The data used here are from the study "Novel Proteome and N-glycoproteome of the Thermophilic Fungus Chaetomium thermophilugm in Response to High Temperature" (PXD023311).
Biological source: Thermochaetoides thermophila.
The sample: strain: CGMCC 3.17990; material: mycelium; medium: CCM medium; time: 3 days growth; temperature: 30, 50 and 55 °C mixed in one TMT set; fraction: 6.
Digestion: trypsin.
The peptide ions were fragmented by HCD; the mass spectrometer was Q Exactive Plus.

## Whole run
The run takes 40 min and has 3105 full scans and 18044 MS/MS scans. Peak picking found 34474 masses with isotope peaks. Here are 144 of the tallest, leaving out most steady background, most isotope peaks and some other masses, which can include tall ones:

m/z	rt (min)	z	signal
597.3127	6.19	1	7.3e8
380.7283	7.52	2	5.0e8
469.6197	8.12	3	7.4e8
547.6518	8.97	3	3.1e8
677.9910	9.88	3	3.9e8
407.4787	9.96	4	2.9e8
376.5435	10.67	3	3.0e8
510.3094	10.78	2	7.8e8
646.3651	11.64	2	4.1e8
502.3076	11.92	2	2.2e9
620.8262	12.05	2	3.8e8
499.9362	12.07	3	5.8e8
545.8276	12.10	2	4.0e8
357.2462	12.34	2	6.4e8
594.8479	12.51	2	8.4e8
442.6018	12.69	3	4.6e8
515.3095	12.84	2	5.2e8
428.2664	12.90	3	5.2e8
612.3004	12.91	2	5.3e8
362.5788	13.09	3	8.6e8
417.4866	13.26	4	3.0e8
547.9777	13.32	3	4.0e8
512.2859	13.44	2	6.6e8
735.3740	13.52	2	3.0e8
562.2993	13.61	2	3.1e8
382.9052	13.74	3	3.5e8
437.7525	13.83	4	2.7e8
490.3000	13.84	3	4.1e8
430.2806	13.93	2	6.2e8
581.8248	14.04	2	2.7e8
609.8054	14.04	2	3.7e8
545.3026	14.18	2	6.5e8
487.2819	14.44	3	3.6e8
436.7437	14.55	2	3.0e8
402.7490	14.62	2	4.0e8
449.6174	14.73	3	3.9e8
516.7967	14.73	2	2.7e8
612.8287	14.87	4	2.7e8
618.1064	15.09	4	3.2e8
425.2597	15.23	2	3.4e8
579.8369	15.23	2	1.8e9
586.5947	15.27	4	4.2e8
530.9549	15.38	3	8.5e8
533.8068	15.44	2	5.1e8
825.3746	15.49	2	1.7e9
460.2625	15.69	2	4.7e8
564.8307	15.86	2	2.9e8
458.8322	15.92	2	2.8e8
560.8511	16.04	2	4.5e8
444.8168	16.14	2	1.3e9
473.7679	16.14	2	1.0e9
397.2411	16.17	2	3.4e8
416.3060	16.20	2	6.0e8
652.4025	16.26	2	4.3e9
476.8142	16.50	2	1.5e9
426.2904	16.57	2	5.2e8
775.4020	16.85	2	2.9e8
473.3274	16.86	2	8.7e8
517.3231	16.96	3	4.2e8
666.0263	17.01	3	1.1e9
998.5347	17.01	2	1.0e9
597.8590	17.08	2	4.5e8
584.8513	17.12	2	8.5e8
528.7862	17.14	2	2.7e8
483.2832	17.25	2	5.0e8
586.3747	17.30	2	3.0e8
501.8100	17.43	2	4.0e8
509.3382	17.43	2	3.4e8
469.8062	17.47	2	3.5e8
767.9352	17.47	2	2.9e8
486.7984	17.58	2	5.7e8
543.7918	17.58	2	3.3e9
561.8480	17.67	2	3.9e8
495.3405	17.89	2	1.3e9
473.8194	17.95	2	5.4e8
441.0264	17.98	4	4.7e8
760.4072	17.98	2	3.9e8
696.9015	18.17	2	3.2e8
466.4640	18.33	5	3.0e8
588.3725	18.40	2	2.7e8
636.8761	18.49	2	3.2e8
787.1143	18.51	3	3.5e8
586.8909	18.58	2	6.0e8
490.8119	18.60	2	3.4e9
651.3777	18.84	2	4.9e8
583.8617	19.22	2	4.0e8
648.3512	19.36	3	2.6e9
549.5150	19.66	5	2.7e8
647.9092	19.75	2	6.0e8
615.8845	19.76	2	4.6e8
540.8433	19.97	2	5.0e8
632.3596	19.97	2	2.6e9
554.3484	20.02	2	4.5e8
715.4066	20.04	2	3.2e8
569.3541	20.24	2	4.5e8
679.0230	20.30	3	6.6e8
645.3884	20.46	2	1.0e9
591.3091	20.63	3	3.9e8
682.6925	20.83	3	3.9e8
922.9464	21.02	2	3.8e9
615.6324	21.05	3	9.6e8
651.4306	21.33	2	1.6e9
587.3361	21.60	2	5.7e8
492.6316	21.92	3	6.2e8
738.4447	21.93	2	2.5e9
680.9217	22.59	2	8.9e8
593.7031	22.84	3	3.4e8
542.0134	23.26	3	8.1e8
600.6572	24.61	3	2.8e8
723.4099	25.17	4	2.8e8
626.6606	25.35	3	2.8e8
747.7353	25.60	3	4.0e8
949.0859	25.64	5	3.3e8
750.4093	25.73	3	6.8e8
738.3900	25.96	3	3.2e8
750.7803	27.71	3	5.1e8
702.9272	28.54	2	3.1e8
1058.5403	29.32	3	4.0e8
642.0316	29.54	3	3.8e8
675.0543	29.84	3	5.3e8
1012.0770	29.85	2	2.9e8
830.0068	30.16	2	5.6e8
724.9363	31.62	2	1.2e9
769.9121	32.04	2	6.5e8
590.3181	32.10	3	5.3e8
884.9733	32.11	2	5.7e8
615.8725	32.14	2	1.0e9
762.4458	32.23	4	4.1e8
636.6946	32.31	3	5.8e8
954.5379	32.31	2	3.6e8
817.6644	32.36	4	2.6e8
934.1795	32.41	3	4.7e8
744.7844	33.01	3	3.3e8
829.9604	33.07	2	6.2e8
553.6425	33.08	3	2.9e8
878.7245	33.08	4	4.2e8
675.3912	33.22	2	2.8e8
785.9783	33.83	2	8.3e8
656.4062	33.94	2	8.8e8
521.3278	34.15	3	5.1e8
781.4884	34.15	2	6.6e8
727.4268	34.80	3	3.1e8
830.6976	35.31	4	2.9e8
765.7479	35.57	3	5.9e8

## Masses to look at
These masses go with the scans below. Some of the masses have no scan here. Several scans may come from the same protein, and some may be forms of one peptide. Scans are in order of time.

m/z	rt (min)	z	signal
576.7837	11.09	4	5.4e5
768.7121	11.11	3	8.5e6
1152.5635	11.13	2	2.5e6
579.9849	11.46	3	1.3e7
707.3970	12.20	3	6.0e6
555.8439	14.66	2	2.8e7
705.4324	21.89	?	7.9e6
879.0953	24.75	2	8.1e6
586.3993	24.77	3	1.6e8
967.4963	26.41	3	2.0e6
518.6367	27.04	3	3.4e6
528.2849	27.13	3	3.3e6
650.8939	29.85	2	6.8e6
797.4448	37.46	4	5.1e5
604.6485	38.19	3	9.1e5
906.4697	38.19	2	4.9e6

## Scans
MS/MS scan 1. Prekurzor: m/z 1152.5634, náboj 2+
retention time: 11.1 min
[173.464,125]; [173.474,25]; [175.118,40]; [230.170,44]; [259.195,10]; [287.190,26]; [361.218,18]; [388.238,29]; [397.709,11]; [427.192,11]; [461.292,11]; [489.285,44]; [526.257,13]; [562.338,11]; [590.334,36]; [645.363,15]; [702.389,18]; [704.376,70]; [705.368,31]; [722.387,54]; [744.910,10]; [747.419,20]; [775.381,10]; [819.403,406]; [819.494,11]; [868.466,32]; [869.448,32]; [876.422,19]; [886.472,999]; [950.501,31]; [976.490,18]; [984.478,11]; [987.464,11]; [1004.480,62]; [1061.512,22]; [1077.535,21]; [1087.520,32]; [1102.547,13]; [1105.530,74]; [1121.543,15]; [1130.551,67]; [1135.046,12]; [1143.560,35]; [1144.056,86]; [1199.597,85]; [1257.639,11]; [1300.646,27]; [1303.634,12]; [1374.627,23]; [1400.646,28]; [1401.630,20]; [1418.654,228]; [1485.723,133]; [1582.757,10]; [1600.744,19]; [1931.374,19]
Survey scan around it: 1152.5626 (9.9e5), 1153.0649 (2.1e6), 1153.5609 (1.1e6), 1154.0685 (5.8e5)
Proposed peptide: (+229.16)-GTTTNN(+0.98)GQTPTDPSGGQVSVR
Chance of being right: 99%
Peak identities:
ion	m/z
y1	175.118
tag ion	230.170
a1	259.195
b1	287.190
y3	361.218
b2	388.238
internal PSGGQ	427.192
a3	461.292
b3	489.285
internal PSGGQV	526.257
a4	562.338
b4	590.334
y6	645.363
y7	702.389
b5	704.376
b6	819.403
y9-H2O	868.466
y9-NH3	869.448
b7	876.422
y9	886.472
a8	976.490
y10-NH3	984.478
b8-NH3	987.464
b8	1004.480
a9	1077.535
b9-H2O	1087.520
y11	1102.547
b9	1105.530
precursor-H2O++	1143.560
precursor-NH3++	1144.056
y12	1199.597
y13	1300.646
b11	1303.634
b12-H2O	1400.646
b12-NH3	1401.630
b12	1418.654
y15	1485.723
y16	1600.744

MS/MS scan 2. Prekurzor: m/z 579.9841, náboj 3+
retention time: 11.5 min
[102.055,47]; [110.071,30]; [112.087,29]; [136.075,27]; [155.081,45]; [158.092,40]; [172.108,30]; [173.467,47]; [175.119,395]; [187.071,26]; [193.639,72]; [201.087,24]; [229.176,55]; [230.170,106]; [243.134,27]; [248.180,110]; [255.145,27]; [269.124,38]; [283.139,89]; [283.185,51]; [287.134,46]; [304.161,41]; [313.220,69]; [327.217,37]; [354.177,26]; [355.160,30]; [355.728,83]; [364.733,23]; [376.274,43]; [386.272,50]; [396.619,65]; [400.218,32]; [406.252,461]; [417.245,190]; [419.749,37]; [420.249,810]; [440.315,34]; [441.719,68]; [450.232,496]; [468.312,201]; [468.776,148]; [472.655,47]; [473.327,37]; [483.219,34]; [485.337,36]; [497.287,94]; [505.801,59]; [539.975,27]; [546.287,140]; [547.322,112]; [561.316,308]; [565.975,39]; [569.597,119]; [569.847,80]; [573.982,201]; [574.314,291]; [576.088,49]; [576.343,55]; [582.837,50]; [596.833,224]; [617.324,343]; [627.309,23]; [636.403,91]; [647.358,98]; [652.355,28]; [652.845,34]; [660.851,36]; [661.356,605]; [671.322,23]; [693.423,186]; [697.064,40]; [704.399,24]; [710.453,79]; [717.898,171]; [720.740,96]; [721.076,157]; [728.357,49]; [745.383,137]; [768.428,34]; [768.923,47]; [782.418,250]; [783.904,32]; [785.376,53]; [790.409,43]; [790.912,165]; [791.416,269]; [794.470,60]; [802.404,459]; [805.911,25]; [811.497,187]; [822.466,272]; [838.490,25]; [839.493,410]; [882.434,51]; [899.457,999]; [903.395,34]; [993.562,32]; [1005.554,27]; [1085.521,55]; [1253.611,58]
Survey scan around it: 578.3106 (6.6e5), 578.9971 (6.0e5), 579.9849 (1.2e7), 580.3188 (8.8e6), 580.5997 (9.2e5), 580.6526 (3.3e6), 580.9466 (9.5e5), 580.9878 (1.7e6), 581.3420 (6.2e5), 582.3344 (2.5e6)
Proposed peptide: (+229.16)-RVPAGEPGQAELER
Chance of being right: 99%
Peak identities:
ion	m/z
imm E	102.055
imm R-NH3	112.087
internal PG	155.081
y1-NH3	158.092
y1	175.119
internal GE	187.071
b1++	193.639
internal AE	201.087
tag ion	230.170
internal EL	243.134
internal PGQ	283.139
b3-NH3++	283.185
y2-NH3	287.134
y2	304.161
b4++	327.217
internal PGQA	354.177
internal PAGE	355.160
b5++	355.728
b1	386.272
y3-NH3	400.218
y3	417.245
b6++	420.249
y8-NH3++	441.719
y8++	450.232
b2-NH3	468.312
b7++	468.776
internal PGQAE	483.219
b2	485.337
b8++	497.287
y4	546.287
b9++	561.316
precursor-H2O+++	573.982
precursor-NH3+++	574.314
b10++	596.833
y5	617.324
y12++	627.309
b4-NH3	636.403
b11-H2O++	652.355
b11-NH3++	652.845
b11++	661.356
b5-NH3	693.423
b5	710.453
b12++	717.898
y6-NH3	728.357
y6	745.383
b13++	782.418
y7-NH3	785.376
y7	802.404
a6	811.497
b6-NH3	822.466
b6	839.493
y8-NH3	882.434
y8	899.457
b8	993.562
y10	1085.521
y12	1253.611

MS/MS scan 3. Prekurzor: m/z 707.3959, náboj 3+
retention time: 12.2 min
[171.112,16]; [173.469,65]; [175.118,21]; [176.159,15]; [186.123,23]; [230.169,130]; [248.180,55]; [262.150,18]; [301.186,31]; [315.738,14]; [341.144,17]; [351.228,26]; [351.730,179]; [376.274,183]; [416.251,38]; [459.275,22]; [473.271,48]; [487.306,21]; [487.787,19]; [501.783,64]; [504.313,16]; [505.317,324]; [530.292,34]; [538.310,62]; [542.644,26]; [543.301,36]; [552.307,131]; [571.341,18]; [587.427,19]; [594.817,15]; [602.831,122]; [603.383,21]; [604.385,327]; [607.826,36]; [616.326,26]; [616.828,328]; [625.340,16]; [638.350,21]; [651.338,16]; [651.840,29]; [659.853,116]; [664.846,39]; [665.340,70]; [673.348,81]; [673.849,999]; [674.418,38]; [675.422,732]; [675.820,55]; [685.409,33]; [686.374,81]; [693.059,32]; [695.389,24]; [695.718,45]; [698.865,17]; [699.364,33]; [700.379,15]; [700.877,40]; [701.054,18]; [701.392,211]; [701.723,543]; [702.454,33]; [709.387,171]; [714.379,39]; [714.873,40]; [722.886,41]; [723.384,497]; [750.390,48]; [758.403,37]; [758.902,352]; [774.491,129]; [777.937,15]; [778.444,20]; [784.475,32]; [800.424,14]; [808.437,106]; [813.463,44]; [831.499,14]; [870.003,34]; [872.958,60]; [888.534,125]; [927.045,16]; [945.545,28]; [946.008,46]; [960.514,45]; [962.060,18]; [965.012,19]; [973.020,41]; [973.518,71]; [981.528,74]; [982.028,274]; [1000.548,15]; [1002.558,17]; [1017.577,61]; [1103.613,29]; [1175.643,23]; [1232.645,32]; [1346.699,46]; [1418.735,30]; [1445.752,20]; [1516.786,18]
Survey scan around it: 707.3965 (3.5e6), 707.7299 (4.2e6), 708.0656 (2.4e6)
Proposed peptide: (+229.16)-K(+229.16)DENGTENVAVEK(+229.16)
Chance of being right: 99%
Peak identities:
ion	m/z
internal VA	171.112
tag ion	230.169
b2++	351.730
y1	376.274
b3++	416.251
b4++	473.271
y2-H2O	487.306
b5++	501.783
y2	505.317
b6-H2O++	543.301
b6++	552.307
b1	587.427
y3	604.385
b7-H2O++	607.826
b7++	616.828
b8-H2O++	664.846
b8-NH3++	665.340
b8++	673.849
y4	675.422
precursor-H2O+++	701.392
precursor-NH3+++	701.723
b2	702.454
b9-H2O++	714.379
b9-NH3++	714.873
b9++	723.384
b10-NH3++	750.390
b10++	758.902
y5	774.491
b11++	808.437
b3	831.499
b12++	872.958
y6	888.534
b4	945.545
y7-NH3	1000.548
b5	1002.558
y7	1017.577
b6	1103.613
y9	1175.643
b7	1232.645
b8	1346.699
y11	1418.735
b9	1445.752
b10	1516.786

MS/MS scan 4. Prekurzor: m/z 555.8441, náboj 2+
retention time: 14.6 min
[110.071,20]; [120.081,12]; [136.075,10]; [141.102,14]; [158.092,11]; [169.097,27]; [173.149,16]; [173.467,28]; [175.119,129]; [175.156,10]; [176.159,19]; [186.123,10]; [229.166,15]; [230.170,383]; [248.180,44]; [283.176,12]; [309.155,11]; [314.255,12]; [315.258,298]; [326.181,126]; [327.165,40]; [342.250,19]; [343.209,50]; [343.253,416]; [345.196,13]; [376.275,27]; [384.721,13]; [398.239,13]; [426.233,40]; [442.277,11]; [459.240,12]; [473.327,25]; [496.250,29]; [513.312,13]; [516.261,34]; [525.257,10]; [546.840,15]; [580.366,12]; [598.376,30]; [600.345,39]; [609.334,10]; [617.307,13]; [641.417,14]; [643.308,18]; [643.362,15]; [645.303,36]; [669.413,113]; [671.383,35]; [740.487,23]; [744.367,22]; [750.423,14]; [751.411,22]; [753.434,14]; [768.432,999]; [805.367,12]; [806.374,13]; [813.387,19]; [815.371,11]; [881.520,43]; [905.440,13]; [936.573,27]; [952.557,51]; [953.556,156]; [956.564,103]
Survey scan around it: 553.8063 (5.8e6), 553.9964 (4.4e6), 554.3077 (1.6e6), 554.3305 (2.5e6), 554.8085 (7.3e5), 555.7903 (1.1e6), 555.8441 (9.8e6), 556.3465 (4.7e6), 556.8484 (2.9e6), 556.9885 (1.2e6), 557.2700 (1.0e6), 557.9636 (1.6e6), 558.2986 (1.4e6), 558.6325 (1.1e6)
Proposed peptide: (+229.16)-IPASAVPAR
Chance of being right: 99%
Peak identities:
ion	m/z
internal PA-CO	141.102
y1-NH3	158.092
internal PA	169.097
y1	175.119
tag ion	230.170
a1	315.258
y3-NH3	326.181
internal PASA	327.165
y3	343.209
b1	343.253
y8++	384.721
internal PASAV	426.233
y4	442.277
y5	513.312
precursor-H2O++	546.840
b4-H2O	580.366
b4	598.376
y6	600.345
a5	641.417
b5	669.413
y7	671.383
y8-H2O	750.423
y8-NH3	751.411
y8	768.432
b8	936.573

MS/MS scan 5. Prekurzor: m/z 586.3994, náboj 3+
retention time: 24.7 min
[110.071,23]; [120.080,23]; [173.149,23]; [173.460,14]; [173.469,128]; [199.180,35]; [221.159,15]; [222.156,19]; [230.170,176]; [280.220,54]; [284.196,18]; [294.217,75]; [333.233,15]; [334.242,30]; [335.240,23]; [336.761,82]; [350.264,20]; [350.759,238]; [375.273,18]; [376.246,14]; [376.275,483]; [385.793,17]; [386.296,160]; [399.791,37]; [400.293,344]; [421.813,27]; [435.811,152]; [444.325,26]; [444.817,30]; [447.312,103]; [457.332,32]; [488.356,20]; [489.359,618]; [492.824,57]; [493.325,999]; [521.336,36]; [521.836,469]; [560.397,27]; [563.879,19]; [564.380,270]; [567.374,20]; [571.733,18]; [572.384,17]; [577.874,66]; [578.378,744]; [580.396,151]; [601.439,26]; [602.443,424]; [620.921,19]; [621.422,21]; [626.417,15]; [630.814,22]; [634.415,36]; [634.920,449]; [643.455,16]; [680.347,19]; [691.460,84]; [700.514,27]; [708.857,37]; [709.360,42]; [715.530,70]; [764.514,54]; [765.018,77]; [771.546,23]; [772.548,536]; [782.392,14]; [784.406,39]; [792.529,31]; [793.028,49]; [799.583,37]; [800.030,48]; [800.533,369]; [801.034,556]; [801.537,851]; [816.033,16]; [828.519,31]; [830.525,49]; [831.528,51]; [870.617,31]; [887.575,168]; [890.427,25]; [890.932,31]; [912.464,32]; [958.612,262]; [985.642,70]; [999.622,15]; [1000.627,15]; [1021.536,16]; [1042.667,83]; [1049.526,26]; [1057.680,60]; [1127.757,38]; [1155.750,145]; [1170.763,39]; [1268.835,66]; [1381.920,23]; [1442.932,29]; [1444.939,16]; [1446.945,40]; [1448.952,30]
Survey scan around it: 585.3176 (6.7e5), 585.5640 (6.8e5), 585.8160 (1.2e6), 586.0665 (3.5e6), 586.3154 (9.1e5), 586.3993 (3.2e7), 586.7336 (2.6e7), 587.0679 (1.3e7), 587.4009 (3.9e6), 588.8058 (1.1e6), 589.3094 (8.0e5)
Proposed peptide: (+229.16)-K(+229.16)LVADGLIIK(+229.16)
Chance of being right: 99%
Peak identities:
ion	m/z
tag ion	230.170
internal LVA	284.196
b1++	294.217
b2++	350.759
y1	376.275
b3++	400.293
b4++	435.811
y2	489.359
b5++	493.325
b6++	521.836
b7++	578.378
precursor-H2O+++	580.396
y3	602.443
b8++	634.920
b9++	691.460
b2	700.514
y4	715.530
y5	772.548
b3	799.583
b4	870.617
y6	887.575
y7	958.612
b5	985.642
b6	1042.667
y8	1057.680
a7	1127.757
b7	1155.750
y9	1170.763
b8	1268.835
b9	1381.920
Probable co-eluting peptide: (+229.16)-YIYDQHPNVGFTDLAK(+229.16), 4+, precursor 585.57. Ions: y2 447.312, y3 560.397, b4 784.406, b5 912.464, b6 1049.526

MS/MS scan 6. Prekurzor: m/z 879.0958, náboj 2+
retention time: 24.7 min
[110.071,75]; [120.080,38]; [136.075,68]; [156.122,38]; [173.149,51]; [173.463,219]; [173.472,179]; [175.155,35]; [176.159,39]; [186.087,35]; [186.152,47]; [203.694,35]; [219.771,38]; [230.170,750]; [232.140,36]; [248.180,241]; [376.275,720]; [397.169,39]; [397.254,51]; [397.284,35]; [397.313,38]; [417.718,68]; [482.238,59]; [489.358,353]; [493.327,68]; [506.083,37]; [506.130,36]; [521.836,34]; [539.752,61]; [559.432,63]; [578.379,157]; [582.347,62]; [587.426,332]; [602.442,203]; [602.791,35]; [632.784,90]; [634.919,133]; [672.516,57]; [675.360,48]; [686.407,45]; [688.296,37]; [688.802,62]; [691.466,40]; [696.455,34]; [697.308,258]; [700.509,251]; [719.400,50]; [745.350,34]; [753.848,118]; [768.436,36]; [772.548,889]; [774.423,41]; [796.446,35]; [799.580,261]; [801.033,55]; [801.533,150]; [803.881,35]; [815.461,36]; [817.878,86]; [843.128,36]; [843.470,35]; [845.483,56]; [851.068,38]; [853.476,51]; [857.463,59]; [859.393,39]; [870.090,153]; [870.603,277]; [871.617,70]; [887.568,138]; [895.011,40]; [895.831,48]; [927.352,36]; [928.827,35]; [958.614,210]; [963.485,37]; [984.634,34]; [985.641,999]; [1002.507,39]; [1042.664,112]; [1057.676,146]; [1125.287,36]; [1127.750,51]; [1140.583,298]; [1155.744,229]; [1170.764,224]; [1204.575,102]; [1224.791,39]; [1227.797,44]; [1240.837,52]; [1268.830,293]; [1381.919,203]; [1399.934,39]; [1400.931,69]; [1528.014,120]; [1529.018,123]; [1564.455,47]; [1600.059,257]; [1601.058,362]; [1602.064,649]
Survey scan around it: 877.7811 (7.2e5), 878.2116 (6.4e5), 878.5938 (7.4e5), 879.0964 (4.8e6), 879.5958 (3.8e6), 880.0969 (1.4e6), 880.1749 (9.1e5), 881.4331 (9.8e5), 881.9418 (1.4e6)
Same neutral mass as scan 5, in a different charge state and at about the same time. The peaks in common include scan 5's y1, y2, y3, y5, y6, y7, y8 and y9.
Proposed peptide: (+229.16)-K(+229.16)LVADGLIIK(+229.16)
Chance of being right: 99%
Peak identities:
ion	m/z
tag ion	230.170
y1	376.275
y2	489.358
b5++	493.327
b6++	521.836
a1	559.432
b7++	578.379
b1	587.426
y3	602.442
b8++	634.919
a2	672.516
b9++	691.466
b2	700.509
y5	772.548
b3	799.580
precursor-H2O++	870.090
y6	887.568
y7	958.614
b5	985.641
b6	1042.664
y8	1057.676
a7	1127.750
b7	1155.744
y9	1170.764
a8	1240.837
b8	1268.830
b9	1381.919

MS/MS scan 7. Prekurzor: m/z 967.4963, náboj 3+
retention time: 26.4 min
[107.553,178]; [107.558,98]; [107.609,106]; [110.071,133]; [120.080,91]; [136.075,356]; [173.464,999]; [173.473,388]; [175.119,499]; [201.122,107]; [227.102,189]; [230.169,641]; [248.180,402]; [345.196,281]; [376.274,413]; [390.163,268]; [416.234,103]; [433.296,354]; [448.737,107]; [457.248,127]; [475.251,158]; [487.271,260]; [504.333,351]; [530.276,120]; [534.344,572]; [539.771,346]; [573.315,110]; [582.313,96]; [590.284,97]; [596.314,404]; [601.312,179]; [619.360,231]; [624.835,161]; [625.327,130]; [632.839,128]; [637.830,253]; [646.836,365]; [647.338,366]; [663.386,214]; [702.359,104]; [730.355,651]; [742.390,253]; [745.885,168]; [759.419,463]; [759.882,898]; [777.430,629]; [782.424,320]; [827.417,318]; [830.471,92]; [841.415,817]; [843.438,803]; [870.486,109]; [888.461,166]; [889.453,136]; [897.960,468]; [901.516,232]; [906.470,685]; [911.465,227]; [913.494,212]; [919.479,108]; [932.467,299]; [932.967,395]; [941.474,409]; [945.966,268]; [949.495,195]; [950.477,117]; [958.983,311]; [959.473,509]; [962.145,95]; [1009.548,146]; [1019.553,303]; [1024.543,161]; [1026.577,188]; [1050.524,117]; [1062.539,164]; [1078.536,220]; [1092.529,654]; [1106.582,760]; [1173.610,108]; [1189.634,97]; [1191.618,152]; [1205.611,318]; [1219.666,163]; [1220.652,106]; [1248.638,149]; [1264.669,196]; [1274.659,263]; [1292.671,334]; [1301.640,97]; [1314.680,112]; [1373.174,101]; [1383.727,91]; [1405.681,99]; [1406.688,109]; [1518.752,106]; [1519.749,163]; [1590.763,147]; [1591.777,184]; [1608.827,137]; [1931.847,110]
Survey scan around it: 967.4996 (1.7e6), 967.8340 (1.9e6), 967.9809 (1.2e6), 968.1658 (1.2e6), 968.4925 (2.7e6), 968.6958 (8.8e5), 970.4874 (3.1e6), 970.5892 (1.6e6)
Proposed peptide: (+229.16)-RDYGVEELTPEYISIENETGK(+229.16)
Chance of being right: 98%
Peak identities:
ion	m/z
imm Y	136.075
internal IS	201.122
internal PE	227.102
tag ion	230.169
y1	376.274
internal PEY	390.163
y2	433.296
b6++	475.251
y3	534.344
b7++	539.771
internal PEYIS	590.284
b8++	596.314
b9-H2O++	637.830
b9++	646.836
b3-NH3	647.338
y4	663.386
y5-H2O	759.419
b11++	759.882
y5	777.430
b12++	841.415
y6-H2O	888.461
y6-NH3	889.453
b13++	897.960
y6	906.470
b6-NH3	932.467
b14-NH3++	932.967
b14++	941.474
b6	949.495
y7	1019.553
b16++	1062.539
b7	1078.536
y8	1106.582
b8-H2O	1173.610
b8	1191.618
y9	1219.666
a9	1264.669
b9-H2O	1274.659
b9	1292.671
b11	1518.752
b11 M+1	1519.749
y12	1608.827

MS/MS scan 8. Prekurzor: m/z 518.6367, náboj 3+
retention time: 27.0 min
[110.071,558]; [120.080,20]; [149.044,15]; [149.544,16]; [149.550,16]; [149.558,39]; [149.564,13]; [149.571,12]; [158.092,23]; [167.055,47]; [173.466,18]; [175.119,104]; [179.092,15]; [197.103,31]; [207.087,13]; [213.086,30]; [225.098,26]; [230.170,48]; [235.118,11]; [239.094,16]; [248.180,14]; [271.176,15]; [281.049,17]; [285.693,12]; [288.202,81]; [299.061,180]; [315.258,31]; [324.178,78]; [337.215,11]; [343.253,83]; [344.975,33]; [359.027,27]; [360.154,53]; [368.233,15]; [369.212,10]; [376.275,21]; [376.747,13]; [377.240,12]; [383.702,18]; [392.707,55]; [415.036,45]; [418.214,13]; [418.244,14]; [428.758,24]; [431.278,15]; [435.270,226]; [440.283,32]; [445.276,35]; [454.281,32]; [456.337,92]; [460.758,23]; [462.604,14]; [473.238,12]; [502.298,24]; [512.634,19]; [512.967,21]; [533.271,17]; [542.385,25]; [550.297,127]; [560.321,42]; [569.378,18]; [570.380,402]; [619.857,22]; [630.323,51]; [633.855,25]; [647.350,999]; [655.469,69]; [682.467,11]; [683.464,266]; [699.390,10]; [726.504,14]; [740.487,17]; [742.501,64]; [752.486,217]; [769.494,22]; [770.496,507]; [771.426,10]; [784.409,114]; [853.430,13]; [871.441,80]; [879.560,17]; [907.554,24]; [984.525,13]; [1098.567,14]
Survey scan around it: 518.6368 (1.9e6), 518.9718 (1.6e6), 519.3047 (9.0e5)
Proposed peptide: (+229.16)-ILNLSHPDFLR
Chance of being right: 99%
Peak identities:
ion	m/z
imm H	110.071
imm F	120.080
y1-NH3	158.092
y1	175.119
internal SH-CO	197.103
internal SH-H2O	207.087
internal PD	213.086
internal SH	225.098
tag ion	230.170
internal HP	235.118
y2-NH3	271.176
y2	288.202
a1	315.258
y5++	324.178
b1	343.253
internal PDF	360.154
y6-H2O++	383.702
y6++	392.707
y3-NH3	418.244
y3	435.270
b6-H2O++	445.276
b6++	454.281
b2	456.337
internal PDFL	473.238
precursor-H2O+++	512.634
precursor-NH3+++	512.967
y4-NH3	533.271
a3	542.385
y4	550.297
b8++	560.321
b3	570.380
y5-NH3	630.323
b9++	633.855
y5	647.350
a4	655.469
b4	683.464
a5	742.501
b5-H2O	752.486
b5	770.496
y6	784.409
y7-H2O	853.430
y7	871.441
a6	879.560
b6	907.554
y8	984.525
y9	1098.567

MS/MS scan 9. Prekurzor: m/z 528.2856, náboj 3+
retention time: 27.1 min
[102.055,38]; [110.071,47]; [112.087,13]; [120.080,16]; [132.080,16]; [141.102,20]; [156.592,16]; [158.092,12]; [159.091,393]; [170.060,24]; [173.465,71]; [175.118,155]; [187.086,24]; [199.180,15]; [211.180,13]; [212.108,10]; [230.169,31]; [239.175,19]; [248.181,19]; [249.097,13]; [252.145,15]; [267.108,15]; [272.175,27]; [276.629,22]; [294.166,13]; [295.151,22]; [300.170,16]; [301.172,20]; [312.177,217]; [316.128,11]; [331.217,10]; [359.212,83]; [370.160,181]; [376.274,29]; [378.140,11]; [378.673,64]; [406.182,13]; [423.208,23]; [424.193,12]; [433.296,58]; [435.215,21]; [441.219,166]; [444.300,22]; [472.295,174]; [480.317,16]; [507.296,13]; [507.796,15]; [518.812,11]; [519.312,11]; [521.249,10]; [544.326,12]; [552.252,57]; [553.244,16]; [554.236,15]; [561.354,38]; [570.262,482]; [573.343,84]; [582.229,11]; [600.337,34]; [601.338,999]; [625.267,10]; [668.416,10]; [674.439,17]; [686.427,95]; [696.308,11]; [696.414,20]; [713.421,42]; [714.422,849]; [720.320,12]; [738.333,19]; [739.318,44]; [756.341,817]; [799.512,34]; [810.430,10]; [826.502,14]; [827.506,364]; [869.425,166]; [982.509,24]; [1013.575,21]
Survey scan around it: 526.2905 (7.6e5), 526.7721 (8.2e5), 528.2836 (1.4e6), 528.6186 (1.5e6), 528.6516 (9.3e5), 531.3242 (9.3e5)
Proposed peptide: (+229.16)-ELELLWEEHR
Chance of being right: 99%
Peak identities:
ion	m/z
imm E	102.055
imm H	110.071
imm R-NH3	112.087
y2++	156.592
y1-NH3	158.092
imm W	159.091
y1	175.118
y3-H2O++	212.108
tag ion	230.169
internal EH-H2O	249.097
internal EH	267.108
internal LW-CO	272.175
y4-H2O++	276.629
y2-H2O	294.166
y2-NH3	295.151
internal LW	300.170
y2	312.177
internal WE	316.128
a1	331.217
b1	359.212
y5-NH3++	370.160
y5++	378.673
y3-H2O	423.208
y3-NH3	424.193
y6++	435.215
y3	441.219
a2	444.300
b2	472.295
y4-H2O	552.252
y4	570.262
a3	573.343
internal WEEH	582.229
b3	601.338
a4	686.427
b4-H2O	696.414
b4	714.422
y5-H2O	738.333
y5-NH3	739.318
y5	756.341
a5	799.512
b5	827.506
y6	869.425
y7	982.509
b6	1013.575

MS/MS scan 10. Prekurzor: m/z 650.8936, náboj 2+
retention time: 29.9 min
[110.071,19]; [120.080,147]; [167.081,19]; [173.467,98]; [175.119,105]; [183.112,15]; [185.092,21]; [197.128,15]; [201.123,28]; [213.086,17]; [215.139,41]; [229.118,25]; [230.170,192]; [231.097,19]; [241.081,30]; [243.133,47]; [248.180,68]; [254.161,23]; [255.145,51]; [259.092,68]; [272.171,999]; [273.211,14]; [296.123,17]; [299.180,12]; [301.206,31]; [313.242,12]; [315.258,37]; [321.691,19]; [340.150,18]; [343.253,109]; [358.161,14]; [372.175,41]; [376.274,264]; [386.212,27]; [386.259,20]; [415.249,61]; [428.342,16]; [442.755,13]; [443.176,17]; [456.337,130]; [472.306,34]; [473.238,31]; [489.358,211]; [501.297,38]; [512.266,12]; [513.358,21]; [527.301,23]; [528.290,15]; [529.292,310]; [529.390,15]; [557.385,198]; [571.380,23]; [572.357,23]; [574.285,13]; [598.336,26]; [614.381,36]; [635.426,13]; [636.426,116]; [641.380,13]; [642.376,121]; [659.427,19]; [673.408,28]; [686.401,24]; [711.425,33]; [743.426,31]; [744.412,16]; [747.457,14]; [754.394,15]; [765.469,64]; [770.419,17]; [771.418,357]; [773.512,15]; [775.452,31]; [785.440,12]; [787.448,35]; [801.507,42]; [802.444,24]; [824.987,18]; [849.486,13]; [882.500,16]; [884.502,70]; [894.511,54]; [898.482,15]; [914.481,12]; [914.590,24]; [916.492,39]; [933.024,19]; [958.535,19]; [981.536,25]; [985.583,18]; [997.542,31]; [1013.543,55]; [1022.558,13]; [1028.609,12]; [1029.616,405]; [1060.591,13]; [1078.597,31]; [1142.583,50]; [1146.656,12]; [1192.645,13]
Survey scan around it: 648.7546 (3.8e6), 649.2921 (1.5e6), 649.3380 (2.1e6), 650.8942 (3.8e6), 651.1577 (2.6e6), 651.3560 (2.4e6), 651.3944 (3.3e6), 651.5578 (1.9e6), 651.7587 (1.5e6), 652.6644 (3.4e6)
Proposed peptide: (+229.16)-LITPFIDPR
Chance of being right: 99%
Peak identities:
ion	m/z
imm F	120.080
y1	175.119
internal DP-CO	185.092
internal IT-H2O	197.128
internal ID-CO	201.123
internal DP	213.086
internal IT	215.139
internal ID	229.118
tag ion	230.170
y2-H2O	254.161
y2-NH3	255.145
y2	272.171
a1	315.258
b1	343.253
a2	428.342
b2	456.337
internal PFID	473.238
a3	529.390
b3	557.385
b4-H2O	636.426
precursor-NH3++	642.376
a5	773.512
b5	801.507
b6	914.590
y8	958.535
b7	1029.616

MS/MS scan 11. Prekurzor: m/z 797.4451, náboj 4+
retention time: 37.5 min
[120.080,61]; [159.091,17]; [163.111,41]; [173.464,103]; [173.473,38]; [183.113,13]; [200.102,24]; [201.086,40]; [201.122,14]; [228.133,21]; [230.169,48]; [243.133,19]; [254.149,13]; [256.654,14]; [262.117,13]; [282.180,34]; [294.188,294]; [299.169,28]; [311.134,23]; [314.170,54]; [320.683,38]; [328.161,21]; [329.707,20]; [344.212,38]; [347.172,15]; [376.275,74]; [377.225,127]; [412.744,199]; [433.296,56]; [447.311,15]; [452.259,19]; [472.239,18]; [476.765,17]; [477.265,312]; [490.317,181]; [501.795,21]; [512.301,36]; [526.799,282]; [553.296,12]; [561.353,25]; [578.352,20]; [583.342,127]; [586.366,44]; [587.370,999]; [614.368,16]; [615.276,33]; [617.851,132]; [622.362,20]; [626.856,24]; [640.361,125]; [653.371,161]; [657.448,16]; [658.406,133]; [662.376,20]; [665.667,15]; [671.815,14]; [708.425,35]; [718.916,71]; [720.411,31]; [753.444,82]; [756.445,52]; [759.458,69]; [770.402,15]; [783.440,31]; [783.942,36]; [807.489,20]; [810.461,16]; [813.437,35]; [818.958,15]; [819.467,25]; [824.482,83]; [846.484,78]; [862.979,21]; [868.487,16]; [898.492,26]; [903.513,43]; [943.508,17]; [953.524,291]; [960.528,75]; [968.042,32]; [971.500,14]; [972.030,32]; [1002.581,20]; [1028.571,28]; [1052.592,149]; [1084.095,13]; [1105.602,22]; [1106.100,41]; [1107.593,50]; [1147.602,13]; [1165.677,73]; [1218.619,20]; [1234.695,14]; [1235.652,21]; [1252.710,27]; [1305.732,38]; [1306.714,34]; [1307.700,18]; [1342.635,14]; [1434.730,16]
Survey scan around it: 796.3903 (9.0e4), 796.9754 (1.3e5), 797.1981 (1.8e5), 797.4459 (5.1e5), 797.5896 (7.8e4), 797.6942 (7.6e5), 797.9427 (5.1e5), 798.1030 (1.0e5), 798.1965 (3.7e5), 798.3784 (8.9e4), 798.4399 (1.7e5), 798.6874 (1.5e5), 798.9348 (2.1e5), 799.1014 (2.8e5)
Proposed peptide: (+229.16)-LAAEAAFVQLFAVADEESK(+229.16)VFDK(+229.16) isolated at M+1
Chance of being right: 90%
Peak identities:
ion	m/z
imm F	120.080
tag ion	230.169
y1	376.275
b4	614.368
y8++	720.411
b6	756.445
y10++	813.437
y11++	862.979
y12++	898.492
b7	903.513
y13++	972.030
b8	1002.581
y14++	1028.571
y15-NH3++	1084.095

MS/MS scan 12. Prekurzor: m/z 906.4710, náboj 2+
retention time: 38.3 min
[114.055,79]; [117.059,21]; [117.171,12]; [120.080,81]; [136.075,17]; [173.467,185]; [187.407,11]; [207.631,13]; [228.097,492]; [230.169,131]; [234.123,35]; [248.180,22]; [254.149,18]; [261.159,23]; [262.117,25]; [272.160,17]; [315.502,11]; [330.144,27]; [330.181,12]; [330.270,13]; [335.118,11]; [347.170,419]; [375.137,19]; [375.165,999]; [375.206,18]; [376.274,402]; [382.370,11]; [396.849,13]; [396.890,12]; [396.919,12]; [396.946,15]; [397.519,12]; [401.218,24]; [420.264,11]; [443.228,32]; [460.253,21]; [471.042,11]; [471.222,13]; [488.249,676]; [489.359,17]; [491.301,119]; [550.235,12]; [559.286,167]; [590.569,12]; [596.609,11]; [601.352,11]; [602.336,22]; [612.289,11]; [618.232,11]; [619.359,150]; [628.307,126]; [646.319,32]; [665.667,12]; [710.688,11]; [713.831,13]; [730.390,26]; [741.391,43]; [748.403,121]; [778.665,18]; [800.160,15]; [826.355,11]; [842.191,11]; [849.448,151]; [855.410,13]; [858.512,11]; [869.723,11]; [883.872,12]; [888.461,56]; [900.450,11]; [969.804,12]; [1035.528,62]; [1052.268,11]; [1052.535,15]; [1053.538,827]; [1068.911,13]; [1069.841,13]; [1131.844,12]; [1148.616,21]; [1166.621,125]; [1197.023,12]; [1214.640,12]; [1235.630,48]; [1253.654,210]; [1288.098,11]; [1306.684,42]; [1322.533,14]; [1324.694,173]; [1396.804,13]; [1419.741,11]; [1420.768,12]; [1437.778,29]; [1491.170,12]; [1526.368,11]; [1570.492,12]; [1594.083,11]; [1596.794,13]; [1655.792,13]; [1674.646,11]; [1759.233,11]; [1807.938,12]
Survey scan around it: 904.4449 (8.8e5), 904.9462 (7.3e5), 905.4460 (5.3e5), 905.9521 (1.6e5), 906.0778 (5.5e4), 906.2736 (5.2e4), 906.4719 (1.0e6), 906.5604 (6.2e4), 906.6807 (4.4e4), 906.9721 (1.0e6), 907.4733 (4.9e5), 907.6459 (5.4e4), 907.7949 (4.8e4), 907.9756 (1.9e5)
Proposed peptide: (+42.01)-ANFLASIFGTEQDK(+229.16)
Chance of being right: 99%
Peak identities:
ion	m/z
b1	114.055
imm F	120.080
b2	228.097
tag ion	230.169
internal NF-CO	234.123
internal LAS-H2O	254.149
internal FL	261.159
internal NF	262.117
internal LAS	272.160
a3	347.170
b3	375.165
y1	376.274
a4	460.253
b4-NH3	471.222
b4	488.249
y2	491.301
b5	559.286
y3-H2O	601.352
y3-NH3	602.336
y3	619.359
b6-H2O	628.307
b6	646.319
y4-H2O	730.390
b7-H2O	741.391
y4	748.403
y5	849.448
b8-H2O	888.461
y7-H2O	1035.528
y7	1053.538
y8-H2O	1148.616
y8	1166.621
y9	1253.654
y10-H2O	1306.684
y10	1324.694
y11	1437.778

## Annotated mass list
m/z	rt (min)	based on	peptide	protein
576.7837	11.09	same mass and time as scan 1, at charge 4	(+229.16)-GTTTNN(+0.98)GQTPTDPSGGQVSVR	Pumilio domain-containing protein (G0RZ87)
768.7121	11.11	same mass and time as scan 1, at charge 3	(+229.16)-GTTTNN(+0.98)GQTPTDPSGGQVSVR	Pumilio domain-containing protein (G0RZ87)
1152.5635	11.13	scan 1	(+229.16)-GTTTNN(+0.98)GQTPTDPSGGQVSVR	Pumilio domain-containing protein (G0RZ87)
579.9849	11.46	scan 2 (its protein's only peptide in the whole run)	(+229.16)-RVPAGEPGQAELER	mitogen-activated protein kinase (G0S4H6) (rests on one peptide)
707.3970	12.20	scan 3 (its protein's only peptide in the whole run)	(+229.16)-K(+229.16)DENGTENVAVEK(+229.16)	Vacuolar protein sorting-associated protein 29 (G0RZB5) (rests on one peptide)
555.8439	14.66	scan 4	(+229.16)-IPASAVPAR	Pumilio domain-containing protein (G0RZ87)
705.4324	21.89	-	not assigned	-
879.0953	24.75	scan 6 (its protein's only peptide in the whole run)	(+229.16)-K(+229.16)LVADGLIIK(+229.16)	Ribosomal protein L19 (G0S9T3) (rests on one peptide)
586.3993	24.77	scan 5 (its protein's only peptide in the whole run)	(+229.16)-K(+229.16)LVADGLIIK(+229.16)	Ribosomal protein L19 (G0S9T3) (rests on one peptide)
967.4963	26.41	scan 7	(+229.16)-RDYGVEELTPEYISIENETGK(+229.16)	Putative phosphatidylinositol transporter protein (G0SHD5)
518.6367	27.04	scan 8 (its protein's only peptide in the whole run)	(+229.16)-ILNLSHPDFLR	Importin N-terminal domain-containing protein (G0S4E1) (rests on one peptide)
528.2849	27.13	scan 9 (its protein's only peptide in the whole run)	(+229.16)-ELELLWEEHR	BHLH domain-containing protein (G0S719) (rests on one peptide)
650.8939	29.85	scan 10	(+229.16)-LITPFIDPR	Putative phosphatidylinositol transporter protein (G0SHD5)
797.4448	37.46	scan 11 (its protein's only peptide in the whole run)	(+229.16)-LAAEAAFVQLFAVADEESK(+229.16)VFDK(+229.16) isolated at M+1	Ribosomal protein L19 (G0S9T3) (rests on one peptide)
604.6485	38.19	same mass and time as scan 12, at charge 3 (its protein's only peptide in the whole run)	(+42.01)-ANFLASIFGTEQDK(+229.16)	Putative splicing factor (G0SC69) (rests on one peptide)
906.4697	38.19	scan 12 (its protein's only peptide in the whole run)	(+42.01)-ANFLASIFGTEQDK(+229.16)	Putative splicing factor (G0SC69) (rests on one peptide)

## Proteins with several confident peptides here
- Scans 1 and 4: 2 peptides of Pumilio domain-containing protein (CTHT_0002090, G0RZ87, Chaetomium thermophilum). These scans cover residues 433-441 and 912-932 of its 1033 residues.
- Scans 5, 6 and 11: 2 peptides of Ribosomal protein L19 (CTHT_0047080, G0S9T3, Chaetomium thermophilum). These scans cover residues 2582-2604 and 2749-2758 of its 2898 residues.
- Scans 7 and 10: 2 peptides of Putative phosphatidylinositol transporter protein (CTHT_0069640, G0SHD5, Chaetomium thermophilum). These scans cover residues 93-113 and 219-227 of its 384 residues.